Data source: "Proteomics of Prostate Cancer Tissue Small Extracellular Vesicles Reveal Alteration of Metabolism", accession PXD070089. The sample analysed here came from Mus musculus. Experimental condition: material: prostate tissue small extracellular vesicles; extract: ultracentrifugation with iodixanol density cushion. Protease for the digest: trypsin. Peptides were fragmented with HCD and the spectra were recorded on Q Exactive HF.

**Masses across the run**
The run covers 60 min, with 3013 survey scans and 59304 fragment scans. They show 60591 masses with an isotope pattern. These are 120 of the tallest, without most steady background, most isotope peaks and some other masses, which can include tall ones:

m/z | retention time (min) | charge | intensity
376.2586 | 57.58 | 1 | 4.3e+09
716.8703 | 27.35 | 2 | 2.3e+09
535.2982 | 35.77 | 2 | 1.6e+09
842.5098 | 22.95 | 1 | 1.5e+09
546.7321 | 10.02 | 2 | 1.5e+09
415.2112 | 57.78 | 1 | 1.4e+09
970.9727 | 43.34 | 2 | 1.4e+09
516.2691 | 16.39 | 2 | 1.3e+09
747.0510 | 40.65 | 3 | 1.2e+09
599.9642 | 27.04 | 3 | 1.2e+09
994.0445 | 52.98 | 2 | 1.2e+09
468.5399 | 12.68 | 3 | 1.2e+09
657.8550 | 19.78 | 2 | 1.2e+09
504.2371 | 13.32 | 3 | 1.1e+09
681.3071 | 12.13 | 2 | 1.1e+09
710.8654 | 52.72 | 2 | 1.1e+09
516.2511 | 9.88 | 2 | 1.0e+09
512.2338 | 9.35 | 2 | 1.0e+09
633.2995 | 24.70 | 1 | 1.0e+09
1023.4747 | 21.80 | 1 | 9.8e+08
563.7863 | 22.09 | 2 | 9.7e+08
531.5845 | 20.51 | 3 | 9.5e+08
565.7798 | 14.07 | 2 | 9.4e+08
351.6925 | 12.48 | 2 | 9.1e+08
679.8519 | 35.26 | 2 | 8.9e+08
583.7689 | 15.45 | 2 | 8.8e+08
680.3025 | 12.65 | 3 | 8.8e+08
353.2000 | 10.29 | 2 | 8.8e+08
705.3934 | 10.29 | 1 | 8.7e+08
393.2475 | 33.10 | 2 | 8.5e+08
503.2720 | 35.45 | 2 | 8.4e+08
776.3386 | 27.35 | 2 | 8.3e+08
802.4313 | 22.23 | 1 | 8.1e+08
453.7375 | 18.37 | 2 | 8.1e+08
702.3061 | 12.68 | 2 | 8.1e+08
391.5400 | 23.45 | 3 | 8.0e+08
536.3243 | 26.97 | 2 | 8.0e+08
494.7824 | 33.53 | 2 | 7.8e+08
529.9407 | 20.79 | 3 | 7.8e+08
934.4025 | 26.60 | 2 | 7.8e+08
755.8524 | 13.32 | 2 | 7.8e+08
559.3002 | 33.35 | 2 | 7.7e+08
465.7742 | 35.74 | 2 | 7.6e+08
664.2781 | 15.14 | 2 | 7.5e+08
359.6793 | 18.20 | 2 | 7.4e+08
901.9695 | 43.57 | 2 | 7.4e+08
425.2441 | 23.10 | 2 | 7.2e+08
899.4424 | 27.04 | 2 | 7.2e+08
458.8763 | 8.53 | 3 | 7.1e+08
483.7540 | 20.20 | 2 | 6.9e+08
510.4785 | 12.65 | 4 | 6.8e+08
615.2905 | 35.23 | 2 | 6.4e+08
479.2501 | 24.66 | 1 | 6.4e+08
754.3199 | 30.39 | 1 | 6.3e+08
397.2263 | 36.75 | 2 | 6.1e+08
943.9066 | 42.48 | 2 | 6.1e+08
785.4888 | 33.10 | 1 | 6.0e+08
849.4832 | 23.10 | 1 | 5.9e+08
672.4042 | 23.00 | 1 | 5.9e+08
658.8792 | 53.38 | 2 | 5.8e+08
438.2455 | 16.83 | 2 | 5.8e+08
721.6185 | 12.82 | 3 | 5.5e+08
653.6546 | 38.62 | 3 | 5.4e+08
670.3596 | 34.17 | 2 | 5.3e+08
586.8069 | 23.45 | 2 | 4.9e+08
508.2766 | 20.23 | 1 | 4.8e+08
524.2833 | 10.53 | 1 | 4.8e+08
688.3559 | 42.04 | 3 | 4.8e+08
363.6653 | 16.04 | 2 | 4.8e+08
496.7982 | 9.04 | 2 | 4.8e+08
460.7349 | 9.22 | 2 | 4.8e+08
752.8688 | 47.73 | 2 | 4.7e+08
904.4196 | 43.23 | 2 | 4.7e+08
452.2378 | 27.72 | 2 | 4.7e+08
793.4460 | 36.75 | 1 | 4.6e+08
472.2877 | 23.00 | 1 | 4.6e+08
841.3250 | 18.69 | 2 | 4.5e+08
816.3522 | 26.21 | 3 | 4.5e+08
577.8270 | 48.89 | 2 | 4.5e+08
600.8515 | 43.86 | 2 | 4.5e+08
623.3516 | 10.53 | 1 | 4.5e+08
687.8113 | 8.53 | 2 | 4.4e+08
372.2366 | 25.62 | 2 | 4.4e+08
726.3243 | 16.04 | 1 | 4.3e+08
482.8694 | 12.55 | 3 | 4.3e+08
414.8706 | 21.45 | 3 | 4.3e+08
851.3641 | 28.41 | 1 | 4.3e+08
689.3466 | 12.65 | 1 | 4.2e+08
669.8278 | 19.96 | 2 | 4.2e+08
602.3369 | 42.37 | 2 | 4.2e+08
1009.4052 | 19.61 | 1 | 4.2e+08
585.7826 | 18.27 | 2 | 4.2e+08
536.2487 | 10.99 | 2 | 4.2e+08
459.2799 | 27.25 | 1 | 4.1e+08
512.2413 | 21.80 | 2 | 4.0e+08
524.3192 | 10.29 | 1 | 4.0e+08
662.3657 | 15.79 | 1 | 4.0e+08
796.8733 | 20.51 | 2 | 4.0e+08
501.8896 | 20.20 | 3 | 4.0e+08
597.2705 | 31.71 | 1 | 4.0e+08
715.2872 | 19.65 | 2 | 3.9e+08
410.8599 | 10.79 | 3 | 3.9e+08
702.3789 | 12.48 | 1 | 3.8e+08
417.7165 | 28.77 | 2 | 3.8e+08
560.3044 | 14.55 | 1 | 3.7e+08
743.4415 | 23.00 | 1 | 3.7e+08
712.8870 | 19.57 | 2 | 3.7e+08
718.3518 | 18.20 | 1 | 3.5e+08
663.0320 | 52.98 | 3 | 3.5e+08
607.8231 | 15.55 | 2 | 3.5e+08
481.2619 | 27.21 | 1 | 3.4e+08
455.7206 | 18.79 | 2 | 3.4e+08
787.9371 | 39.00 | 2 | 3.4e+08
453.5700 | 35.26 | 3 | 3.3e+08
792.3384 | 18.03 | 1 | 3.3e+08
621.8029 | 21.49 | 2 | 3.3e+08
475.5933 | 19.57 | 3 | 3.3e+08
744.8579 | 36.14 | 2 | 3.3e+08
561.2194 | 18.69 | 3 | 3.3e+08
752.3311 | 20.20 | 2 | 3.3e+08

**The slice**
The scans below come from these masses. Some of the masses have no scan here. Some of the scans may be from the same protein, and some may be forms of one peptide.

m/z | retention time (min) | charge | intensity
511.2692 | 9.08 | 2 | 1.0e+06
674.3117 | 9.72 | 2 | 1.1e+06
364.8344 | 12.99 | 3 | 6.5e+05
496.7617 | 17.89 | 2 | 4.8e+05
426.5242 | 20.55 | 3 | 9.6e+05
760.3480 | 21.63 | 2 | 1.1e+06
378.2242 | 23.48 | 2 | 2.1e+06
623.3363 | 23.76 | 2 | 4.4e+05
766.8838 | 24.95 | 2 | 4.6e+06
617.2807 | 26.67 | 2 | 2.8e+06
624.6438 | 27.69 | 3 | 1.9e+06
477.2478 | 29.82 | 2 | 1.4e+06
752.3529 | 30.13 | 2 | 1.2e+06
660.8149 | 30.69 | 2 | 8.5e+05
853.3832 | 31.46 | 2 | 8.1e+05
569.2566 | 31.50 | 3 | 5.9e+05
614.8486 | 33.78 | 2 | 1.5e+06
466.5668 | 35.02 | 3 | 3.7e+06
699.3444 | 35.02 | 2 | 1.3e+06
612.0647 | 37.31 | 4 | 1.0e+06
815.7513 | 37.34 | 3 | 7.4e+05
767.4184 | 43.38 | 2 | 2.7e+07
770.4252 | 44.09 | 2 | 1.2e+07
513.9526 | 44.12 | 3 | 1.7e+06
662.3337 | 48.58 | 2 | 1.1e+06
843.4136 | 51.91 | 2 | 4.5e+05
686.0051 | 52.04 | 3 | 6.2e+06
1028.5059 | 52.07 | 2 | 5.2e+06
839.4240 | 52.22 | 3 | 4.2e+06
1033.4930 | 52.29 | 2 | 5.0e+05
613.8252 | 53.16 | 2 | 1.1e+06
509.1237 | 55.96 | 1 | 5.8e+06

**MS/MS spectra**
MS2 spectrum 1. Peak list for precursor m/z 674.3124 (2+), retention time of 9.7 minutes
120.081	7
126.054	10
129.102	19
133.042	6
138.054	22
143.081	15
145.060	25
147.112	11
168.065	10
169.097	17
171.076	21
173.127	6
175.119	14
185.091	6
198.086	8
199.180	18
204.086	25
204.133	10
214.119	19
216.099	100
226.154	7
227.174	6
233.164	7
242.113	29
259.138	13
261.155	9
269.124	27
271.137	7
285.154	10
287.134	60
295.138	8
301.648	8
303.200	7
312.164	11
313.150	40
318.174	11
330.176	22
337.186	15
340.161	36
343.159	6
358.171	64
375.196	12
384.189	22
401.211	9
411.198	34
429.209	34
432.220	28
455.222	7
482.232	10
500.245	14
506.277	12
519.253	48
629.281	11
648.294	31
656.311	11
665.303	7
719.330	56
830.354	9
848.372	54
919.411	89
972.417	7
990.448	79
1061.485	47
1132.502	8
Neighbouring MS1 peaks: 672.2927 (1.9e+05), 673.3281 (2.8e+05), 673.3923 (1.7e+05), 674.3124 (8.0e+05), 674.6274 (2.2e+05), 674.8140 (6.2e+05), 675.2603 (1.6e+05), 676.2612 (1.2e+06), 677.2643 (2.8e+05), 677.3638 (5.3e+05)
Best candidate: SGAAAAAEAESGGGGGK
Posterior probability: 99%
Protein: Myosin-1 (Myh1, Q5SX40)
Fragment matches: 129.102 = y1-H2O+, 143.081 = internal-AA, 145.060 = b2+, 147.112 = y1+, 198.086 = b3-H2O+, 204.133 = y2+, 214.119 = internal-AAA, 216.099 = b3+, 259.138 = a4+, 261.155 = y3+, 269.124 = b4-H2O+, 271.137 = internal-GAAA, 285.154 = internal-AAAA, 287.134 = b4+, 318.174 = y4+, 330.176 = a5+, 340.161 = b5-H2O+, 343.159 = internal-AAAE, 358.171 = b5+, 375.196 = y5+, 401.211 = a6+, 411.198 = b6-H2O+, 429.209 = b6+, 432.220 = y6+, 482.232 = b7-H2O+, 500.245 = b7+, 519.253 = y7+, 629.281 = b8+, 648.294 = y8+, 665.303 = prec-H2O++, 719.330 = y9+, 830.354 = y10-H2O+, 848.372 = y10+, 919.411 = y11+, 990.448 = y12+, 1061.485 = y13+

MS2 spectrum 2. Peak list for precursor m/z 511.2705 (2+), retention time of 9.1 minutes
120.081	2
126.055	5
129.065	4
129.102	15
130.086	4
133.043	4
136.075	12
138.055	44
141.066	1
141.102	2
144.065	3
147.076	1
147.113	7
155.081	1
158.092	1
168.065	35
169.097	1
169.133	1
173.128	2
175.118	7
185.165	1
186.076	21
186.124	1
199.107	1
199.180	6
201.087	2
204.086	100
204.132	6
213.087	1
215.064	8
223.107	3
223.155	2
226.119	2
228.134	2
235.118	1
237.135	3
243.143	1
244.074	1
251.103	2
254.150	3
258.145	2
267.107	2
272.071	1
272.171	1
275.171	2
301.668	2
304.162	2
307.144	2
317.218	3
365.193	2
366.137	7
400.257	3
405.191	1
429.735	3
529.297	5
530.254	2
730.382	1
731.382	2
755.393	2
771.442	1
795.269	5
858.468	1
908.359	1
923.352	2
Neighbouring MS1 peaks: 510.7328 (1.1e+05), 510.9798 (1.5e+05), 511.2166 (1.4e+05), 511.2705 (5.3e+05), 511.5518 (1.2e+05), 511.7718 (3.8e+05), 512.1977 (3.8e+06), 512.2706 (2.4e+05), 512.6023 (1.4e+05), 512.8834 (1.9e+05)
Best candidate: YSNKPDLGK
Posterior probability: 90%
Protein: Collagen alpha-6(VI) chain (Col6a6, Q8C6K9)
Fragment matches: 129.102 = y1-H2O+, 130.086 = y1-NH3+, 136.075 = imm. Y, 147.113 = y1+, 186.124 = y2-H2O+, 204.132 = y2+, 223.107 = a2+, 251.103 = b2+, 317.218 = y3+, 429.735 = y8++, 529.297 = y5+, 771.442 = y7+, 858.468 = y8+

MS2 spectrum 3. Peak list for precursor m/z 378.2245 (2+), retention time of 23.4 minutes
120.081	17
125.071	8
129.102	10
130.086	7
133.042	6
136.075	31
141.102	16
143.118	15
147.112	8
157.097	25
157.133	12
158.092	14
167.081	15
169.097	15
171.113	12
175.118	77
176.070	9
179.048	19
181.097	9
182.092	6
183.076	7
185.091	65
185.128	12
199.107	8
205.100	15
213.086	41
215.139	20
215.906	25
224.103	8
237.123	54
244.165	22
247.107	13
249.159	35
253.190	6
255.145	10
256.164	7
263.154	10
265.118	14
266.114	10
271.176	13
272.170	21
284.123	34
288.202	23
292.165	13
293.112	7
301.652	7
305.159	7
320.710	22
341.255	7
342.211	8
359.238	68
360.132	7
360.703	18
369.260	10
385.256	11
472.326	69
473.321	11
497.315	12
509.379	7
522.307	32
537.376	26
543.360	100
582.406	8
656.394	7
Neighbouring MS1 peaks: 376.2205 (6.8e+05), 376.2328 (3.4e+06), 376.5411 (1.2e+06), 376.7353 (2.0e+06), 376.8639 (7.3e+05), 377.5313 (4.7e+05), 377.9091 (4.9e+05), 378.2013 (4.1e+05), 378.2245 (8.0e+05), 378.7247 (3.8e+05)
Best candidate: DPAIALR
Posterior probability: 50%
Other contenders: DPALALR (prob. 50%)
Protein: Collagen alpha-6(VI) chain (Col6a6, Q8C6K9)
Fragment matches, taking the likeliest candidate: 141.102 = internal-PA-CO, 157.133 = internal-AI-CO, 158.092 = y1-NH3+, 169.097 = internal-PA, 175.118 = y1+, 185.091 = a2+, 185.128 = internal-AI, 213.086 = b2+, 256.164 = internal-AIA, 266.114 = b3-H2O+, 271.176 = y2-NH3+, 284.123 = b3+, 288.202 = y2+, 320.710 = y6++, 342.211 = y3-NH3+, 359.238 = y3+, 472.326 = y4+, 543.360 = y5+

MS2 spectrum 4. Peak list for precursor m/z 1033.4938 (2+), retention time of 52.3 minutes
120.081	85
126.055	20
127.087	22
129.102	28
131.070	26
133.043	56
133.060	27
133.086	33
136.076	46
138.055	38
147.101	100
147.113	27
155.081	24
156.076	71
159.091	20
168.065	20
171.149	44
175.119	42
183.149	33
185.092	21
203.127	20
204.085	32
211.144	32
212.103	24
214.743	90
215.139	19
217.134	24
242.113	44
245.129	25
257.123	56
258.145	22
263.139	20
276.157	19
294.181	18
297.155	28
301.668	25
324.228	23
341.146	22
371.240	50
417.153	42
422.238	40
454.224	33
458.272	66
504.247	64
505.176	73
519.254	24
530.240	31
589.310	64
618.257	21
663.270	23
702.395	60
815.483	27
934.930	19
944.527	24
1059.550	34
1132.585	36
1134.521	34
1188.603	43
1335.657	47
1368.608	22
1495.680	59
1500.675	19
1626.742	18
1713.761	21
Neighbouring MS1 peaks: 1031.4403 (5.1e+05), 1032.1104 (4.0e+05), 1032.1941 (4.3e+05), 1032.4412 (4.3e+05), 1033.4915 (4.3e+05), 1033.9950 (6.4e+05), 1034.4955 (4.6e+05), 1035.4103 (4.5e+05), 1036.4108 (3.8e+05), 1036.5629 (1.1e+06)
Best candidate: VVGPSMC(+57.02)FEDEIIMSPVR
Posterior probability: 99%
Protein: Protein FAM3D (Fam3d, P97805)
Fragment matches: 120.081 = imm. F, 133.043 = imm. C(cam), 171.149 = a2+, 175.119 = y1+, 242.113 = internal-GPS, 371.240 = y3+, 422.238 = b5-H2O+, 458.272 = y4+, 589.310 = y5+, 702.395 = y6+, 815.483 = y7+, 944.527 = y8+, 1059.550 = y9+, 1188.603 = y10+, 1335.657 = y11+, 1495.680 = y12+, 1626.742 = y13+, 1713.761 = y14+

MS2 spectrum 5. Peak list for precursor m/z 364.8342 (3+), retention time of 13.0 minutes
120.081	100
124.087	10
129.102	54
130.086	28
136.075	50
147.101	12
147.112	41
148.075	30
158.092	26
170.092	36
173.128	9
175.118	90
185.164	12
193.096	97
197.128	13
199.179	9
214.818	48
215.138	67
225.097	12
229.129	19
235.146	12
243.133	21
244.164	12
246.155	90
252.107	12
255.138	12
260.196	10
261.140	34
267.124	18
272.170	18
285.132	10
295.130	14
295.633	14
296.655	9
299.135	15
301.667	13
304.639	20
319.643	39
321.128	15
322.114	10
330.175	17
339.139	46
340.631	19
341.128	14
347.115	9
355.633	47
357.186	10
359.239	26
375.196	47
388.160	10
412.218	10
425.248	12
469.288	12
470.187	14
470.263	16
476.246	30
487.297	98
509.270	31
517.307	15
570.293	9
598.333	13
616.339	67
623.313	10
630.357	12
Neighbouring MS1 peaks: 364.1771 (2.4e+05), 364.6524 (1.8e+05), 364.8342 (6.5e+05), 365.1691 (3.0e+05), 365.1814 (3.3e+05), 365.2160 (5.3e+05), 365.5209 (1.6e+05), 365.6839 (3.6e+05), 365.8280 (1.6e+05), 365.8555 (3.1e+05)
Best candidate: SNHMFTEAR
Posterior probability: 99%
Protein: a variant or close relative of Collagen alpha-6(VI) chain (Col6a6, Q8C6K9)
Fragment matches: 120.081 = imm. F, 158.092 = y1-NH3+, 175.118 = y1+, 229.129 = y2-NH3+, 246.155 = y2+, 321.128 = b3-H2O+, 322.114 = b3-NH3+, 339.139 = b3+, 357.186 = y3-H2O+, 375.196 = y3+, 470.187 = b4+, 476.246 = y4+, 623.313 = y5+

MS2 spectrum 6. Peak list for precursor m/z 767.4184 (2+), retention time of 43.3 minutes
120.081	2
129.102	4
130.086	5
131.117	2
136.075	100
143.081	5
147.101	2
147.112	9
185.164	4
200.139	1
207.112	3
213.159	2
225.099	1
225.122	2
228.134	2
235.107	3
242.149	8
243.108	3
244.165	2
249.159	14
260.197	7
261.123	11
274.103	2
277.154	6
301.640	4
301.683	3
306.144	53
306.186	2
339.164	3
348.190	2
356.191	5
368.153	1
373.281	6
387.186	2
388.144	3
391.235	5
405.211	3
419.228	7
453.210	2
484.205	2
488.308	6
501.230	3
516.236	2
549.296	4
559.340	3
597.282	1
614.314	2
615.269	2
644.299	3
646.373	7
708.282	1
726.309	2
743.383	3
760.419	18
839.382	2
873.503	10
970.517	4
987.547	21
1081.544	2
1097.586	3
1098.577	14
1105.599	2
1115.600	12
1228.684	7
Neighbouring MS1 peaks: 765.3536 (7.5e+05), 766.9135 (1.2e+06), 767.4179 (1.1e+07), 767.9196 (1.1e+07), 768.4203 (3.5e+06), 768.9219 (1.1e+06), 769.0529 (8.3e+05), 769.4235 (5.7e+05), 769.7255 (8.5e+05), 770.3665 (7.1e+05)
Best candidate: AAYLQNLNSADLLK
Posterior probability: 99%
Protein: Myosin-1 (Myh1, Q5SX40)
Fragment matches: 129.102 = y1-H2O+, 130.086 = y1-NH3+, 136.075 = imm. Y, 143.081 = b2+, 147.112 = y1+, 200.139 = internal-NL-CO, 207.112 = internal-AY-CO, 228.134 = internal-NL, 235.107 = internal-AY, 242.149 = internal-LQ, 243.108 = internal-QN, 249.159 = internal-YL-CO, 260.197 = y2+, 274.103 = internal-SAD, 277.154 = internal-YL, 306.144 = b3+, 348.190 = internal-AYL, 356.191 = internal-LQN, 373.281 = y3+, 387.186 = internal-SADL, 388.144 = internal-NSAD, 391.235 = a4+, 405.211 = internal-YLQ, 419.228 = b4+, 488.308 = y4+, 549.296 = y10-H2O++, 559.340 = y5+, 644.299 = b6-NH3+, 646.373 = y6+, 760.419 = y7+, 873.503 = y8+, 970.517 = y9-NH3+, 987.547 = y9+, 1097.586 = y10-H2O+, 1098.577 = y10-NH3+, 1115.600 = y10+, 1228.684 = y11+

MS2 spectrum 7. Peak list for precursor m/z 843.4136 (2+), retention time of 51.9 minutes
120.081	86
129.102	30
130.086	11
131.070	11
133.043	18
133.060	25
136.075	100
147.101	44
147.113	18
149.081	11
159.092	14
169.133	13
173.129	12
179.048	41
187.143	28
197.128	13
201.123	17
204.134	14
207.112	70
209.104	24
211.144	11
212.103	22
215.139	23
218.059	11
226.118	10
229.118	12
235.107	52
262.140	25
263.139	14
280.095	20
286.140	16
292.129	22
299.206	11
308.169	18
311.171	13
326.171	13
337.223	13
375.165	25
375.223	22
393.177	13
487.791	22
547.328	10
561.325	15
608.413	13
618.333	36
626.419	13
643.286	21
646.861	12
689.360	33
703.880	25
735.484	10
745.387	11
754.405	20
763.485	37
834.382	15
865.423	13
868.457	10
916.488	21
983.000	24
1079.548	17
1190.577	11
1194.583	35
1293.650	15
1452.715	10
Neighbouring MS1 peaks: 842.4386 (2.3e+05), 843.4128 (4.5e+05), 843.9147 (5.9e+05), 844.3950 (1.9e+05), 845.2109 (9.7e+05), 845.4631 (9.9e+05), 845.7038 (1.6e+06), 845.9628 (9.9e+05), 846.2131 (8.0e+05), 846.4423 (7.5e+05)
Best candidate: YAGTVDYNIAGWLDK
Posterior probability: 99%
Protein: Myosin-1 (Myh1, Q5SX40)
Fragment matches: 129.102 = y1-H2O+, 130.086 = y1-NH3+, 136.075 = imm. Y, 147.113 = y1+, 159.092 = imm. W, 207.112 = a2+, 235.107 = b2+, 262.140 = y2+, 292.129 = b3+, 375.165 = b4-H2O+, 375.223 = y3+, 393.177 = b4+, 618.333 = y5+, 689.360 = y6+, 916.488 = y8+, 1079.548 = y9+, 1194.583 = y10+, 1293.650 = y11+

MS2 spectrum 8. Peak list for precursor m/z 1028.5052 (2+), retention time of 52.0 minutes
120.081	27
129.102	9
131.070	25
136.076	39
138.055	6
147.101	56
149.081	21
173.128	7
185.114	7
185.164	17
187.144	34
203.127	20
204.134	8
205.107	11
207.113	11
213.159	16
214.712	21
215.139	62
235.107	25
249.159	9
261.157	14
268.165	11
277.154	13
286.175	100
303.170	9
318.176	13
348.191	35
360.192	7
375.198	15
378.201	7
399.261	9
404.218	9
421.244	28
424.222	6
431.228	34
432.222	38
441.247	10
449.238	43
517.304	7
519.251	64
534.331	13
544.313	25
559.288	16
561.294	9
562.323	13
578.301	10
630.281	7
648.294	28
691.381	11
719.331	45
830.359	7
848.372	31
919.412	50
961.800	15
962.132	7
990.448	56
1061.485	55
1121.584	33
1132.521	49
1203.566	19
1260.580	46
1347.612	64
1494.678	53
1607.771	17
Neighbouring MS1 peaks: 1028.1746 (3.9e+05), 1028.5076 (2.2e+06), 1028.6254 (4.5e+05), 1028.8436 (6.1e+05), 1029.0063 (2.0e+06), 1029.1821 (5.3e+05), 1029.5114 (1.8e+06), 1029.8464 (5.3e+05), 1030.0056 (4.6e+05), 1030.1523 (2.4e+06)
Relative to scan 1, the neutral mass is about 708.39 Da heavier. Recurring here: that scan's y6+, y7+, y8+, y9+, y10+, y11+, y12+ and y13+.
Best candidate: TLAYLFSGAAAAAEAESGGGGGK
Posterior probability: 99%
Protein: Myosin-1 (Myh1, Q5SX40)
Fragment matches: 120.081 = imm. F, 129.102 = y1-H2O+, 136.076 = imm. Y, 187.144 = a2+, 204.134 = y2+, 207.113 = internal-AY-CO, 215.139 = b2+, 235.107 = internal-AY, 249.159 = internal-YL-CO, 261.157 = y3+, 268.165 = b3-H2O+, 277.154 = internal-YL, 286.175 = b3+, 318.176 = y4+, 348.191 = internal-LAY, 375.198 = y5+, 421.244 = a4+, 424.222 = internal-YLF, 431.228 = b4-H2O+, 432.222 = y6+, 449.238 = b4+, 519.251 = y7+, 534.331 = a5+, 544.313 = b5-H2O+, 562.323 = b5+, 630.281 = y8-H2O+, 648.294 = y8+, 691.381 = b6-H2O+, 719.331 = y9+, 830.359 = y10-H2O+, 848.372 = y10+, 919.412 = y11+, 990.448 = y12+, 1061.485 = y13+, 1132.521 = y14+, 1203.566 = y15+, 1260.580 = y16+, 1347.612 = y17+, 1494.678 = y18+, 1607.771 = y19+

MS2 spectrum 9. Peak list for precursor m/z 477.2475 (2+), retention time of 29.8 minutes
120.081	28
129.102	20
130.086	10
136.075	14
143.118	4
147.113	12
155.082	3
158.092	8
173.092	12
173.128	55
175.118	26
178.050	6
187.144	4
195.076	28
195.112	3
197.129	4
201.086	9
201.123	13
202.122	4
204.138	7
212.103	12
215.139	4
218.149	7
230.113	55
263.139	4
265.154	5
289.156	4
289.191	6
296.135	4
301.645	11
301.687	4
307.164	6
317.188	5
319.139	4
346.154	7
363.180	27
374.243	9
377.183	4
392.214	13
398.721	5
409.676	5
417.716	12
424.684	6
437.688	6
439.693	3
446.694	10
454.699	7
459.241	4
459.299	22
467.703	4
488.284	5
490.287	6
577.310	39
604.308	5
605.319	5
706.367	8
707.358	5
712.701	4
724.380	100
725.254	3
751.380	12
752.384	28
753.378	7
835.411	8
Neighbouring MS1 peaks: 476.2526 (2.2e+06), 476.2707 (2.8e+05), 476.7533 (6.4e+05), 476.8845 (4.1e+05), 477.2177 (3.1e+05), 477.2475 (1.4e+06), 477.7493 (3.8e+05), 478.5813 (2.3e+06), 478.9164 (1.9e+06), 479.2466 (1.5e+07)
Best candidate: TQFTIGMR
Posterior probability: 85%
Protein: Collagen alpha-6(VI) chain (Col6a6, Q8C6K9)
Fragment matches: 120.081 = imm. F, 158.092 = y1-NH3+, 175.118 = y1+, 187.144 = internal-TI-CO, 197.129 = internal-TI-H2O, 212.103 = b2-H2O+, 215.139 = internal-TI, 230.113 = b2+, 289.156 = y5++, 346.154 = y3-NH3+, 363.180 = y3+, 377.183 = b3+, 417.716 = y7-H2O++, 459.241 = y4-NH3+, 577.310 = y5+, 706.367 = y6-H2O+, 707.358 = y6-NH3+, 724.380 = y6+, 835.411 = y7-NH3+

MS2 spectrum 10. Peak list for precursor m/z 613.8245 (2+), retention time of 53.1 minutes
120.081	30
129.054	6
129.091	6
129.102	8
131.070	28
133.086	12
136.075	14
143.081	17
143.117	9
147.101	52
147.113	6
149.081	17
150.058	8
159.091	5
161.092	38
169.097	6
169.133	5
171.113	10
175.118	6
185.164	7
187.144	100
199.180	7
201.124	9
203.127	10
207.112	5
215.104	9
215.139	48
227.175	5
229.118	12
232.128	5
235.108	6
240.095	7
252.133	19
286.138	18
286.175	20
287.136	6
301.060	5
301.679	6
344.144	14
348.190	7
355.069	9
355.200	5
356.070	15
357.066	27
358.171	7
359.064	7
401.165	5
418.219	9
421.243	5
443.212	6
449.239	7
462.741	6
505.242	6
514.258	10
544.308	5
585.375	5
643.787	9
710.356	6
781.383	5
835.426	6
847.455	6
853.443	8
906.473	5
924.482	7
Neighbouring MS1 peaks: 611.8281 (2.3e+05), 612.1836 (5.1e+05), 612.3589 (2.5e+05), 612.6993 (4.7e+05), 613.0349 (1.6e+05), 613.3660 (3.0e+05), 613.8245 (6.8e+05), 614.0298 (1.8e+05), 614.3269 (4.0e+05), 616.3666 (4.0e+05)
Against scan 8, the neutral mass is about 829.36 Da lighter. The peaks in common include scan 8's b2+, b3+ and b4+. Shifted by that mass: that scan's y12+ to 161.092 (y2+ here), y13+ to 232.128 (y3+ here).
Best candidate: TLAYLFSGAAAAA
Posterior probability: 99%
Protein: Myosin-1 (Myh1, Q5SX40)
Fragment matches: 120.081 = imm. F, 136.075 = imm. Y, 143.081 = y2-H2O+, 161.092 = y2+, 187.144 = a2+, 215.139 = b2+, 232.128 = y3+, 286.175 = b3+, 287.136 = internal-SGAA, 348.190 = internal-LAY, 421.243 = a4+, 449.239 = b4+, 544.308 = b5-H2O+, 835.426 = b8-H2O+, 853.443 = b8+, 906.473 = b9-H2O+, 924.482 = b9+

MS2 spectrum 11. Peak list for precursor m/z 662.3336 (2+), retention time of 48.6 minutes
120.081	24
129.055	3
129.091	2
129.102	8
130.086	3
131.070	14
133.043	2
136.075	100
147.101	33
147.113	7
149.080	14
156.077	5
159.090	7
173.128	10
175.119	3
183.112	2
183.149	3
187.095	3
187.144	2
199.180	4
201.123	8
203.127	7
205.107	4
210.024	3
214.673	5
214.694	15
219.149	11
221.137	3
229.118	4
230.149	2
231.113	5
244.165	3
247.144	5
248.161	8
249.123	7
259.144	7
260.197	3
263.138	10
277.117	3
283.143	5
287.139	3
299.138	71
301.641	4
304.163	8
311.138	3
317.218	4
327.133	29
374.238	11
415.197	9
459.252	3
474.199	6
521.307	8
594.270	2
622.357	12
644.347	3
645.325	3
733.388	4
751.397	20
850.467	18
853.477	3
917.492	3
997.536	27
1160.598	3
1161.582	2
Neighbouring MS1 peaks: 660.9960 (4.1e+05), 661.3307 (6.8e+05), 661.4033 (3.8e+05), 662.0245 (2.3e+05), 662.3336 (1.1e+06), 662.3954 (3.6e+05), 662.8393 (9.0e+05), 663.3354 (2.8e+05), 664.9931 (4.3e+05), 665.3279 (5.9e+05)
Best candidate: YYFVETFGGLK
Posterior probability: 99%
Protein: Collagen alpha-6(VI) chain (Col6a6, Q8C6K9)
Fragment matches: 120.081 = imm. F, 129.102 = y1-H2O+, 130.086 = y1-NH3+, 136.075 = imm. Y, 147.113 = y1+, 201.123 = internal-VE-CO, 219.149 = internal-FV-CO, 229.118 = internal-VE, 231.113 = internal-TF-H2O, 247.144 = internal-FV, 249.123 = internal-TF, 260.197 = y2+, 283.143 = internal-YF-CO, 299.138 = a2+, 311.138 = internal-YF, 317.218 = y3+, 327.133 = b2+, 374.238 = y4+, 474.199 = b3+, 521.307 = y5+, 622.357 = y6+, 733.388 = y7-H2O+, 751.397 = y7+, 850.467 = y8+, 997.536 = y9+, 1160.598 = y10+

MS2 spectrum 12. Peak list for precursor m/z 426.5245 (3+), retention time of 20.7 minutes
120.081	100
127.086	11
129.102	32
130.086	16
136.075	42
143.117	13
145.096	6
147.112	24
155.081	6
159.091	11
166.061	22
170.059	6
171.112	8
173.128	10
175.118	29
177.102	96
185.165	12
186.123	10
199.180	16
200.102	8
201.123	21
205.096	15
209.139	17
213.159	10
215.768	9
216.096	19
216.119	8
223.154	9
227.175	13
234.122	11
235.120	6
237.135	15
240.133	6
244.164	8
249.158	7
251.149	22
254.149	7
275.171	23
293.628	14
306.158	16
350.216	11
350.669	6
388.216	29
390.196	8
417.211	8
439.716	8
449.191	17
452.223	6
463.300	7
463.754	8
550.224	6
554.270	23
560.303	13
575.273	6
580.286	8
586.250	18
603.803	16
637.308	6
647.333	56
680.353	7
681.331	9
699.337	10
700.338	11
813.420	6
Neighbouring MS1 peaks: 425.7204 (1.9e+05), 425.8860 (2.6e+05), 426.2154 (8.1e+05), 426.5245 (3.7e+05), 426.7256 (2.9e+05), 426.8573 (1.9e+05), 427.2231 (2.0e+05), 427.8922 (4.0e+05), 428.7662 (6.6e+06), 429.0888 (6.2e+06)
Best candidate: HVGSAEFEDMR
Posterior probability: 98%
Protein: Collagen alpha-6(VI) chain (Col6a6, Q8C6K9)
Fragment matches: 120.081 = imm. F, 175.118 = y1+, 209.139 = a2+, 237.135 = b2+, 306.158 = y2+, 449.191 = y7++, 452.223 = b5+, 550.224 = y4+
Probable second peptide in the scan: IHVLILHNC(+57.02)R [z=3] - 251.149 = b2+, 350.216 = b3+, 463.300 = b4+, 586.250 = y4+, 699.337 = y5+

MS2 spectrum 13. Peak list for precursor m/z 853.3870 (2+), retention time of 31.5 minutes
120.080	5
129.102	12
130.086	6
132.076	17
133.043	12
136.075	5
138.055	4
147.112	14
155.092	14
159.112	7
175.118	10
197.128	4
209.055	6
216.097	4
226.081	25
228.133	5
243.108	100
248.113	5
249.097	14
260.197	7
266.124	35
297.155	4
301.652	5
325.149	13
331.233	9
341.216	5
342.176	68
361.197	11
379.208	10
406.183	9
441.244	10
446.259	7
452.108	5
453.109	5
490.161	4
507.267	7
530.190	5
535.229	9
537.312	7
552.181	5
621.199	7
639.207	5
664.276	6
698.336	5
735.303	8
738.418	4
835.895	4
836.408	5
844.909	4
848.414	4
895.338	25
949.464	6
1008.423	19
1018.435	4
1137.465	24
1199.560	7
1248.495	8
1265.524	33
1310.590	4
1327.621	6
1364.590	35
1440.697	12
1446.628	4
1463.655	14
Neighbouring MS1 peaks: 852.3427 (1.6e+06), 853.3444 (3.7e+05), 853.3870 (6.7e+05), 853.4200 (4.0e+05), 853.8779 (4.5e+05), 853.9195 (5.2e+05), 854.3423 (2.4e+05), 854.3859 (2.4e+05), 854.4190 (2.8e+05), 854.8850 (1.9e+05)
Best candidate: NQVVQEIC(+57.02)AEEAC(+57.02)R
Posterior probability: 99%
Protein: Collagen alpha-6(VI) chain (Col6a6, Q8C6K9)
Fragment matches: 133.043 = imm. C(cam), 175.118 = y1+, 226.081 = b2-NH3+, 228.133 = internal-QV, 243.108 = b2+, 325.149 = b3-NH3+, 342.176 = b3+, 406.183 = y3+, 441.244 = b4+, 490.161 = internal-C(+57.02)AEE, 535.229 = y4+, 664.276 = y5+, 698.336 = b6+, 735.303 = y6+, 895.338 = y7+, 1008.423 = y8+, 1137.465 = y9+, 1248.495 = y10-NH3+, 1265.524 = y10+, 1364.590 = y11+, 1446.628 = y12-NH3+, 1463.655 = y12+
Probable second peptide in the scan: HQIQSYTC(+57.02)EIDALK [z=2] - 147.112 = y1+, 260.197 = y2+, 266.124 = b2+, 331.233 = y3+, 379.208 = b3+, 446.259 = y4+, 507.267 = b4+, 848.414 = y7+, 949.464 = y8+, 1018.435 = b8+, 1199.560 = y10+, 1327.621 = y11+, 1440.697 = y12+

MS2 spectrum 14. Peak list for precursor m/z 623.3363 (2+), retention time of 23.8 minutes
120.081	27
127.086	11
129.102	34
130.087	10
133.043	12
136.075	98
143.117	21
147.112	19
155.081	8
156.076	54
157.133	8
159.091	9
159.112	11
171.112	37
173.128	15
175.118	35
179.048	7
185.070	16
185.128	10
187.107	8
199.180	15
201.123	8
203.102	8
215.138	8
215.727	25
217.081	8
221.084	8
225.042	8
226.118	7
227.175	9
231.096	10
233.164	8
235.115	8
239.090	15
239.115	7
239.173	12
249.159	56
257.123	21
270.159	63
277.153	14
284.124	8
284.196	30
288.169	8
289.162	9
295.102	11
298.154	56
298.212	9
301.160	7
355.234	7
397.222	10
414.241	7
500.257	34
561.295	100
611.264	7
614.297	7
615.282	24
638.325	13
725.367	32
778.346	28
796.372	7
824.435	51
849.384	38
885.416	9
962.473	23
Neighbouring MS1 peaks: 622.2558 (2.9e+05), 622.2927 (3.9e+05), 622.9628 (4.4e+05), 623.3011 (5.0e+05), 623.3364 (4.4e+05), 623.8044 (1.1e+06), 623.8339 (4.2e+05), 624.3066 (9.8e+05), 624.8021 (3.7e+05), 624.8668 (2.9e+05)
Best candidate: VAILAYN(+0.98)SHTR
Posterior probability: 98%
Protein: Collagen alpha-6(VI) chain (Col6a6, Q8C6K9)
Fragment matches: 136.075 = imm. Y, 143.117 = a2+, 171.112 = b2+, 175.118 = y1+, 284.196 = b3+, 298.212 = internal-AIL, 500.257 = y4+, 615.282 = y5+, 778.346 = y6+, 849.384 = y7+, 962.473 = y8+

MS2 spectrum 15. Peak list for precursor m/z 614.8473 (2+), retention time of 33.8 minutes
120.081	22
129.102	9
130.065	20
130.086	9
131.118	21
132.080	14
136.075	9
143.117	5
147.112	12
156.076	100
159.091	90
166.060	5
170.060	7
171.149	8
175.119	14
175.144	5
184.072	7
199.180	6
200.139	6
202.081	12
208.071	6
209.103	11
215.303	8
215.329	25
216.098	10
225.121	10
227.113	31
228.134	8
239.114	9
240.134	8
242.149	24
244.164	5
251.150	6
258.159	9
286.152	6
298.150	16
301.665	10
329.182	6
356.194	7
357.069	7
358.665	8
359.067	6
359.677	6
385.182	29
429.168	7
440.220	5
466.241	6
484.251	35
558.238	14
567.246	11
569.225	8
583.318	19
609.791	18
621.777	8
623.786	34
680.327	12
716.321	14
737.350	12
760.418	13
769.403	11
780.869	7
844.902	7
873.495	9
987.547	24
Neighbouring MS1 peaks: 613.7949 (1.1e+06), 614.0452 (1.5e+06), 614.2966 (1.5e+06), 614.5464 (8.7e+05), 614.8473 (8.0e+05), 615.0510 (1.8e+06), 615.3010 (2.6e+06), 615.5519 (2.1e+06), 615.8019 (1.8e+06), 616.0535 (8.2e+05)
Against scan 6, the neutral mass is about 305.14 Da lighter. The peaks in common include scan 6's y1+, y7+, y8+ and y9+.
Best candidate: LQNLNSADLLK
Posterior probability: 80%
Protein: Myosin-1 (Myh1, Q5SX40), if the peptide is right
Fragment matches: 129.102 = y1-H2O+, 130.086 = y1-NH3+, 147.112 = y1+, 225.121 = b2-NH3+, 242.149 = b2+, 356.194 = b3+, 583.318 = b5+, 760.418 = y7+, 873.495 = y8+, 987.547 = y9+

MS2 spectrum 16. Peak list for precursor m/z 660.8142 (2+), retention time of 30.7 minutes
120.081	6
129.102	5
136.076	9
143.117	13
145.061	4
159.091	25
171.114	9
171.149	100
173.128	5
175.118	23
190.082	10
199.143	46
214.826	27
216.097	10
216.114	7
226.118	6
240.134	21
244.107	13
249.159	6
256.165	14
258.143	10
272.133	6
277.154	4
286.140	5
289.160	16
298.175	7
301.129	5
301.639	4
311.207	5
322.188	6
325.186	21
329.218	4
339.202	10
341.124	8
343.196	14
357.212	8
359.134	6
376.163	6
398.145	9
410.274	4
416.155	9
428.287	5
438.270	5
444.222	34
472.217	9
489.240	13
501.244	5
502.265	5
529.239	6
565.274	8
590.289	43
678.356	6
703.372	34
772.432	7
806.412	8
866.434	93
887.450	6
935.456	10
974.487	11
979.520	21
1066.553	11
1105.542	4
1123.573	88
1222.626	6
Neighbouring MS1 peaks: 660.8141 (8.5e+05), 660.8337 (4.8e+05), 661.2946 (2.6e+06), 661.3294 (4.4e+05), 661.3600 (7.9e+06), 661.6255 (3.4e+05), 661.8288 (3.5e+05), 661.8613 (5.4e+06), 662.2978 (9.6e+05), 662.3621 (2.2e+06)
Best candidate: MSQSDIANAIDR
Posterior probability: 70%
Protein: Collagen alpha-6(VI) chain (Col6a6, Q8C6K9), if the peptide is right
Fragment matches: 175.118 = y1+, 272.133 = y2-H2O+, 416.155 = b4-H2O+, 772.432 = y7+, 887.450 = y8+, 974.487 = y9+

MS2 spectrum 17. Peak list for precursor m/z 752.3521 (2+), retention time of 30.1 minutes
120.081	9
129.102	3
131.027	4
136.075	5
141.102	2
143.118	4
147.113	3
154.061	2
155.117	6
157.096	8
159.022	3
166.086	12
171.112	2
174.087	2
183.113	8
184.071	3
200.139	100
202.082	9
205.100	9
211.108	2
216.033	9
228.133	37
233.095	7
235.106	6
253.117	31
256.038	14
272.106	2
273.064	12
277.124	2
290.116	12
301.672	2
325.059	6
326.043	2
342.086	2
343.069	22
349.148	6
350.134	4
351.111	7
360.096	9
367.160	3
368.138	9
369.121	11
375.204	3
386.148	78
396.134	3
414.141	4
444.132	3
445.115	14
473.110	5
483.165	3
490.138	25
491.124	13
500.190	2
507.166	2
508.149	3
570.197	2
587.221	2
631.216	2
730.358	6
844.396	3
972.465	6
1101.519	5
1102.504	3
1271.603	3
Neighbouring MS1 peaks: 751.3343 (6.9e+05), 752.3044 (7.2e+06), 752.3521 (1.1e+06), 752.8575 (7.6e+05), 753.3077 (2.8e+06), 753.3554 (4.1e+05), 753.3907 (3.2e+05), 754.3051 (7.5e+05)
Best candidate: TMGIEGANPDELEK
Posterior probability: 80%
Protein: Collagen alpha-6(VI) chain (Col6a6, Q8C6K9), if the peptide is right
Fragment matches: 129.102 = y1-H2O+, 147.113 = y1+, 205.100 = a2+, 233.095 = b2+, 272.106 = b3-H2O+, 290.116 = b3+, 730.358 = y6+, 844.396 = y7+, 972.465 = y9+, 1101.519 = y10+, 1271.603 = y12+

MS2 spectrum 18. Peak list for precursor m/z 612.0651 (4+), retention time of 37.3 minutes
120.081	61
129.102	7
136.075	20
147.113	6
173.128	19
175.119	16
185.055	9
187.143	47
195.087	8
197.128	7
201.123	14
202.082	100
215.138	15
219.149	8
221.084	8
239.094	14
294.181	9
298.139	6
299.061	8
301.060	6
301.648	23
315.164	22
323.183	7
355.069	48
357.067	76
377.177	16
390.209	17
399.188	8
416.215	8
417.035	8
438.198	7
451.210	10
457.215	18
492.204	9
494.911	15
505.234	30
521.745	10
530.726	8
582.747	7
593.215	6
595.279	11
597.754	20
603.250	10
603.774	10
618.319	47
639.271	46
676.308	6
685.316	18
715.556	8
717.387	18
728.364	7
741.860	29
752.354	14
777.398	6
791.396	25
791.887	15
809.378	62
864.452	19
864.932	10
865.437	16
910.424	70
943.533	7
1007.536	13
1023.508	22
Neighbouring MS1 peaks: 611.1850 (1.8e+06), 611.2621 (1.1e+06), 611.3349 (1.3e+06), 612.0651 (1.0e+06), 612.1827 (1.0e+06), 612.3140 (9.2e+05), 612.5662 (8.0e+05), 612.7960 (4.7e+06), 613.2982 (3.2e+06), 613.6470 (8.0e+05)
Best candidate: HGKPEC(+57.02)PVHPTELVFVLDQSR
Posterior probability: 99%
Protein: Collagen alpha-6(VI) chain (Col6a6, Q8C6K9)
Fragment matches: 120.081 = imm. F, 175.119 = y1+, 195.087 = b2+, 323.183 = b3+, 390.209 = y3+, 457.215 = b12+++, 494.911 = b13+++, 505.234 = y4+, 521.745 = b9++, 618.319 = y5+, 676.308 = b12-H2O++, 685.316 = b12++, 717.387 = y6+, 741.860 = b13++, 791.396 = b14++, 864.452 = y7+, 864.932 = b15++, 865.437 = b15++ isotope

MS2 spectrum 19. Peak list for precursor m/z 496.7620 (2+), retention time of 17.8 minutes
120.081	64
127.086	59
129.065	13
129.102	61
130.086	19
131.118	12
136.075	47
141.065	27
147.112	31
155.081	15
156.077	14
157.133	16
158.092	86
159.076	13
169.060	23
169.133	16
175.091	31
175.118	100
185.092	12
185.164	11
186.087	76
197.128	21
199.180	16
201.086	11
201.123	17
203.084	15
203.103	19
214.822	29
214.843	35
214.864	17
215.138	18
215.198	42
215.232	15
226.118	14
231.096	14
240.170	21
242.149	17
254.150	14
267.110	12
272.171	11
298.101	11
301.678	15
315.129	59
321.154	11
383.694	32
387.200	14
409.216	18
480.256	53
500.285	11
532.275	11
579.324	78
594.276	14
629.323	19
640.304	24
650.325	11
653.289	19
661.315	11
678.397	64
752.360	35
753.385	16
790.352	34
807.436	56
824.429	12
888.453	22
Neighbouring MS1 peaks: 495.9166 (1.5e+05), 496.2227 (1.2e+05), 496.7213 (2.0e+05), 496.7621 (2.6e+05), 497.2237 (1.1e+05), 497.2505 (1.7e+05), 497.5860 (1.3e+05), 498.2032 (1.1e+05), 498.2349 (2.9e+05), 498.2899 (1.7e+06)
Best candidate: NAEVVAAYR
Posterior probability: 99%
Protein: Myosin-1 (Myh1, Q5SX40) (or a close relative)
Fragment matches: 136.075 = imm. Y, 158.092 = a2+, 169.060 = b2-NH3+, 175.118 = y1+, 186.087 = b2+, 242.149 = internal-VAA, 298.101 = b3-NH3+, 315.129 = b3+, 321.154 = y2-NH3+, 409.216 = y3+, 480.256 = y4+, 579.324 = y5+, 678.397 = y6+, 807.436 = y7+

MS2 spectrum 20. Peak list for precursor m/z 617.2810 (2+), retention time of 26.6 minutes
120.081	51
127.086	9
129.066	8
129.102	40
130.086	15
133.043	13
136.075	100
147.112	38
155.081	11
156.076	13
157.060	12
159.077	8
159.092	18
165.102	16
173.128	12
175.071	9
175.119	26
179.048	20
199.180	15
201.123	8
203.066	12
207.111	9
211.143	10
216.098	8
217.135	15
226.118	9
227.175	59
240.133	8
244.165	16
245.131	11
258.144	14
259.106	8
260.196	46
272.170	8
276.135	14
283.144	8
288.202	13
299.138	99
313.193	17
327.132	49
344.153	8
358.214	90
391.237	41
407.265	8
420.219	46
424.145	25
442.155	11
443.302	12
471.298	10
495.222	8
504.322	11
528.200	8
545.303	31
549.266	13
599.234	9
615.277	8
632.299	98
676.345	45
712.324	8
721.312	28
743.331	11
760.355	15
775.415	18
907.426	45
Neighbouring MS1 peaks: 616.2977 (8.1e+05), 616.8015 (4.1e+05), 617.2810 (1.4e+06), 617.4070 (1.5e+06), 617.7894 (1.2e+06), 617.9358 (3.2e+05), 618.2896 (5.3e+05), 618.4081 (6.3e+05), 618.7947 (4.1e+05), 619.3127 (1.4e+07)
Best candidate: YYFQPDTGSR
Posterior probability: 99%
Protein: a variant or close relative of Collagen alpha-6(VI) chain (Col6a6, Q8C6K9)
Fragment matches: 120.081 = imm. F, 136.075 = imm. Y, 175.119 = y1+, 299.138 = a2+, 327.132 = b2+, 420.219 = y4+, 615.277 = y6-NH3+, 632.299 = y6+, 743.331 = y7-NH3+, 760.355 = y7+, 907.426 = y8+

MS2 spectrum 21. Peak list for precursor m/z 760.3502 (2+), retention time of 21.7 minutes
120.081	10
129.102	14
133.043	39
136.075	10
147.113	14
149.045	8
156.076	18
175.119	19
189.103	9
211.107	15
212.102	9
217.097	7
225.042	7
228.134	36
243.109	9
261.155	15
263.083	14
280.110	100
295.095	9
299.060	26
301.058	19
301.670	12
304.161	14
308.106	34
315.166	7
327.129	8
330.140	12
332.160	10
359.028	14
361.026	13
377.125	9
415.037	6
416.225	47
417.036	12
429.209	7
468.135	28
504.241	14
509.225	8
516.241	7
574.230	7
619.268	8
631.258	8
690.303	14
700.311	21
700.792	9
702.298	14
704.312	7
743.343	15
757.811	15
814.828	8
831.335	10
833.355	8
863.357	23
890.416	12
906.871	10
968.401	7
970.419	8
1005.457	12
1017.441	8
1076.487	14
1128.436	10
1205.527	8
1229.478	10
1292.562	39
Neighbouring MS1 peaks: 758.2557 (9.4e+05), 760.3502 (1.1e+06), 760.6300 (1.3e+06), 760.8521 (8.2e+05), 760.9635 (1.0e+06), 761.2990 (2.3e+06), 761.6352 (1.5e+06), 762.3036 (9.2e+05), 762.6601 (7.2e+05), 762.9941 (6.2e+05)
Best candidate: VQSEADSLADAEER
Posterior probability: 99%
Protein: Myosin-1 (Myh1, Q5SX40) (or a close relative)
Fragment matches: 175.119 = y1+, 211.107 = b2-NH3+, 228.134 = b2+, 304.161 = y2+, 315.166 = b3+, 504.241 = y4+, 619.268 = y5+, 690.303 = y6+, 702.298 = y13-NH3++, 890.416 = y8+, 1005.457 = y9+, 1076.487 = y10+, 1205.527 = y11+, 1292.562 = y12+

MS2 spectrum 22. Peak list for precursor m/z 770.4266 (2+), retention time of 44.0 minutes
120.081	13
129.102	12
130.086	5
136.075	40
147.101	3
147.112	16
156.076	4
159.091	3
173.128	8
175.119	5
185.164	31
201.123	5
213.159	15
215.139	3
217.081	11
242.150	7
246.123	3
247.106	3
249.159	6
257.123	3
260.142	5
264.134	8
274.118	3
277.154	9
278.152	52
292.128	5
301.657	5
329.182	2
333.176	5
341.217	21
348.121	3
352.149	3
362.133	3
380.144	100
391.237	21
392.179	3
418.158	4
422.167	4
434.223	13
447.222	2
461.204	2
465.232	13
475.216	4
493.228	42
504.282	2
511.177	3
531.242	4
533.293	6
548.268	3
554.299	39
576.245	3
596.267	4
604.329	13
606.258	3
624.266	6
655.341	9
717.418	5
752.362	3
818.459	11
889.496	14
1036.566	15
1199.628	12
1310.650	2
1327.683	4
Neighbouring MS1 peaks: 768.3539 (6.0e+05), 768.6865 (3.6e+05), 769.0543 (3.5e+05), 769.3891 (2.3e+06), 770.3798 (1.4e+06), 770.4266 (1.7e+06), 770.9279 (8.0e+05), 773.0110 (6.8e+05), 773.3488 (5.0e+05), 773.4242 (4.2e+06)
Best candidate: VIQYFATIAVTGEK
Posterior probability: 99%
Protein: Myosin-1 (Myh1, Q5SX40)
Fragment matches: 120.081 = imm. F, 129.102 = y1-H2O+, 130.086 = y1-NH3+, 136.075 = imm. Y, 147.112 = y1+, 185.164 = a2+, 213.159 = b2+, 329.182 = internal-AVTG, 333.176 = y3+, 341.217 = b3+, 434.223 = y4+, 504.282 = b4+, 533.293 = y5+, 604.329 = y6+, 655.341 = y12-H2O++, 717.418 = y7+, 818.459 = y8+, 889.496 = y9+, 1036.566 = y10+, 1199.628 = y11+, 1310.650 = y12-NH3+, 1327.683 = y12+

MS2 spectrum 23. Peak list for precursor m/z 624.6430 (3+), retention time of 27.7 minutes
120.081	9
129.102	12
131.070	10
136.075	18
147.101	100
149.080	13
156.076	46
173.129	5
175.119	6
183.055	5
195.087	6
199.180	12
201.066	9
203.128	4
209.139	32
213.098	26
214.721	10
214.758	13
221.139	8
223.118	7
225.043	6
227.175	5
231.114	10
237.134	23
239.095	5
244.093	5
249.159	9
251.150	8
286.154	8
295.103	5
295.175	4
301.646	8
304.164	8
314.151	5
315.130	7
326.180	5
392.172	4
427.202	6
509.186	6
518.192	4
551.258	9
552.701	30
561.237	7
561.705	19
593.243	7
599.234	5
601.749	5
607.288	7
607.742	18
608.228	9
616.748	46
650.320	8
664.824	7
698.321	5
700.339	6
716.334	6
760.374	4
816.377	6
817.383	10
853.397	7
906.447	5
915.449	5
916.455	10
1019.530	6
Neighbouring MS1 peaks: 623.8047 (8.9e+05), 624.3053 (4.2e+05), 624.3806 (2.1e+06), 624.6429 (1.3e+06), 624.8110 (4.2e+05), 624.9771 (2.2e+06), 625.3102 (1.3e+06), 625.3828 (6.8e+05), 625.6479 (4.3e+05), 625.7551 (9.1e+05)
Best candidate: HVDQAVQQLHGDAFLGH
Posterior probability: 99%
Protein: Collagen alpha-6(VI) chain (Col6a6, Q8C6K9)
Fragment matches: 120.081 = imm. F, 156.076 = y1+, 195.087 = y2-H2O+, 209.139 = a2+, 213.098 = y2+, 237.134 = b2+, 244.093 = internal-GDA, 315.130 = internal-DQA, 326.180 = y3+, 427.202 = y8++, 551.258 = b5+, 650.320 = b6+, 664.824 = b12++, 698.321 = y7-H2O+, 700.339 = b13++, 716.334 = y7+, 760.374 = b7-H2O+, 853.397 = y8+, 906.447 = b8+, 1019.530 = b9+

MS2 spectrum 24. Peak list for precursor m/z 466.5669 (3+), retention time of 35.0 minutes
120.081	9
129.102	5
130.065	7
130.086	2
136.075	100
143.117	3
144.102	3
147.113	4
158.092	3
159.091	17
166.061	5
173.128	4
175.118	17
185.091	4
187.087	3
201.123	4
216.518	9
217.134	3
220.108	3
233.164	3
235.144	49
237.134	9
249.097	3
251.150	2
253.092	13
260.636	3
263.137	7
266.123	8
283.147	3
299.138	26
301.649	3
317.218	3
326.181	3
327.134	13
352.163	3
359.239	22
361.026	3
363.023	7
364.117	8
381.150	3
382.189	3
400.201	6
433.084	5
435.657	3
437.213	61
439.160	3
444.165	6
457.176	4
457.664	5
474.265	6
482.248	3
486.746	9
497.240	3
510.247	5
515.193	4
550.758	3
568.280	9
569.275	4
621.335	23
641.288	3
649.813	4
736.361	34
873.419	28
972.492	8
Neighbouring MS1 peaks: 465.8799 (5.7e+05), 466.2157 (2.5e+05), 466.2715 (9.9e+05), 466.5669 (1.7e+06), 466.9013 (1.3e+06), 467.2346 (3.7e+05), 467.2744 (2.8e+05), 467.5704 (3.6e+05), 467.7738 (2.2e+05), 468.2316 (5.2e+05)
Best candidate: VYYVHDFDALR
Posterior probability: 99%
Protein: a variant or close relative of Collagen alpha-6(VI) chain (Col6a6, Q8C6K9)
Fragment matches: 120.081 = imm. F, 136.075 = imm. Y, 158.092 = y1-NH3+, 175.118 = y1+, 235.144 = a2+, 237.134 = internal-VH, 253.092 = internal-HD, 263.137 = b2+, 299.138 = internal-YY-CO, 327.134 = internal-YY, 352.163 = internal-VHD, 359.239 = y3+, 437.213 = y7++, 474.265 = y4+, 486.746 = y8++, 568.280 = y9++, 621.335 = y5+, 649.813 = y10++, 736.361 = y6+, 873.419 = y7+, 972.492 = y8+

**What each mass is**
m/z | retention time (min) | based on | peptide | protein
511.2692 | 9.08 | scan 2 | YSNKPDLGK | Col6a6
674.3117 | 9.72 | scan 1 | SGAAAAAEAESGGGGGK | Myh1
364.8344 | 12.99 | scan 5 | SNHMFTEAR | a variant or close relative of Col6a6
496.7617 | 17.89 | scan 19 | NAEVVAAYR | Myh1 (or a close relative)
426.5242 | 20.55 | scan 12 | HVGSAEFEDMR | Col6a6
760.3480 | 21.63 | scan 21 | VQSEADSLADAEER | Myh1 (or a close relative)
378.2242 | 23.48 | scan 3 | DPAIALR (I or L uncertain) | Col6a6
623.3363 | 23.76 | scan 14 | VAILAYN(+0.98)SHTR | Col6a6
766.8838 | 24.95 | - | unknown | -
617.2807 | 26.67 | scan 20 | YYFQPDTGSR | a variant or close relative of Col6a6
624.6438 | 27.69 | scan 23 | HVDQAVQQLHGDAFLGH | Col6a6
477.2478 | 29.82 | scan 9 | TQFTIGMR | Col6a6
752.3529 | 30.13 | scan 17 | TMGIEGANPDELEK (uncertain) | Col6a6, if the peptide is right
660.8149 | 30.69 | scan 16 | MSQSDIANAIDR (uncertain) | Col6a6, if the peptide is right
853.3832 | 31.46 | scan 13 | NQVVQEIC(+57.02)AEEAC(+57.02)R | Col6a6
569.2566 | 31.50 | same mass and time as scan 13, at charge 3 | NQVVQEIC(+57.02)AEEAC(+57.02)R | Col6a6
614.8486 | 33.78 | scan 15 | LQNLNSADLLK (uncertain) | Myh1, if the peptide is right
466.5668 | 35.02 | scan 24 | VYYVHDFDALR | a variant or close relative of Col6a6
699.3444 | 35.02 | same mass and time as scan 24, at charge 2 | VYYVHDFDALR | a variant or close relative of Col6a6
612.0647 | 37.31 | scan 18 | HGKPEC(+57.02)PVHPTELVFVLDQSR | Col6a6
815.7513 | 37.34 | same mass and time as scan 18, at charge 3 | HGKPEC(+57.02)PVHPTELVFVLDQSR | Col6a6
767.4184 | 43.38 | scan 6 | AAYLQNLNSADLLK | Myh1
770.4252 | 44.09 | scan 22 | VIQYFATIAVTGEK | Myh1
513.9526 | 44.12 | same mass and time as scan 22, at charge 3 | VIQYFATIAVTGEK | Myh1
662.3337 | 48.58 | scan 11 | YYFVETFGGLK | Col6a6
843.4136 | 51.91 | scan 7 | YAGTVDYNIAGWLDK | Myh1
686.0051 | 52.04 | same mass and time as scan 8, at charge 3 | TLAYLFSGAAAAAEAESGGGGGK | Myh1
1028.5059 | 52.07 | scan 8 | TLAYLFSGAAAAAEAESGGGGGK | Myh1
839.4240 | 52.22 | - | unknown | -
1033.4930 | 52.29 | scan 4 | VVGPSMC(+57.02)FEDEIIMSPVR | Fam3d
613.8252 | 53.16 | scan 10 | TLAYLFSGAAAAA | Myh1
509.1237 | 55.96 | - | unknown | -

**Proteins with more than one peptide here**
- Scans 1, 6, 7, 8, 10, 19, 21 and 22: 8 peptides of Myosin-1 (Myh1, Q5SX40). These scans cover residues 136-144, 192-205, 387-400, 585-599, 619-641 and 898-911 of its 1942 residues. 2 of the peptides could also come from a close relative. Scan 15 may belong here too.
- Scans 2, 3, 5, 9, 11, 12, 13, 14, 18, 20, 23 and 24: 12 peptides of Collagen alpha-6(VI) chain (Col6a6, Q8C6K9) or of its close relatives. Scans 16 and 17 may belong here too.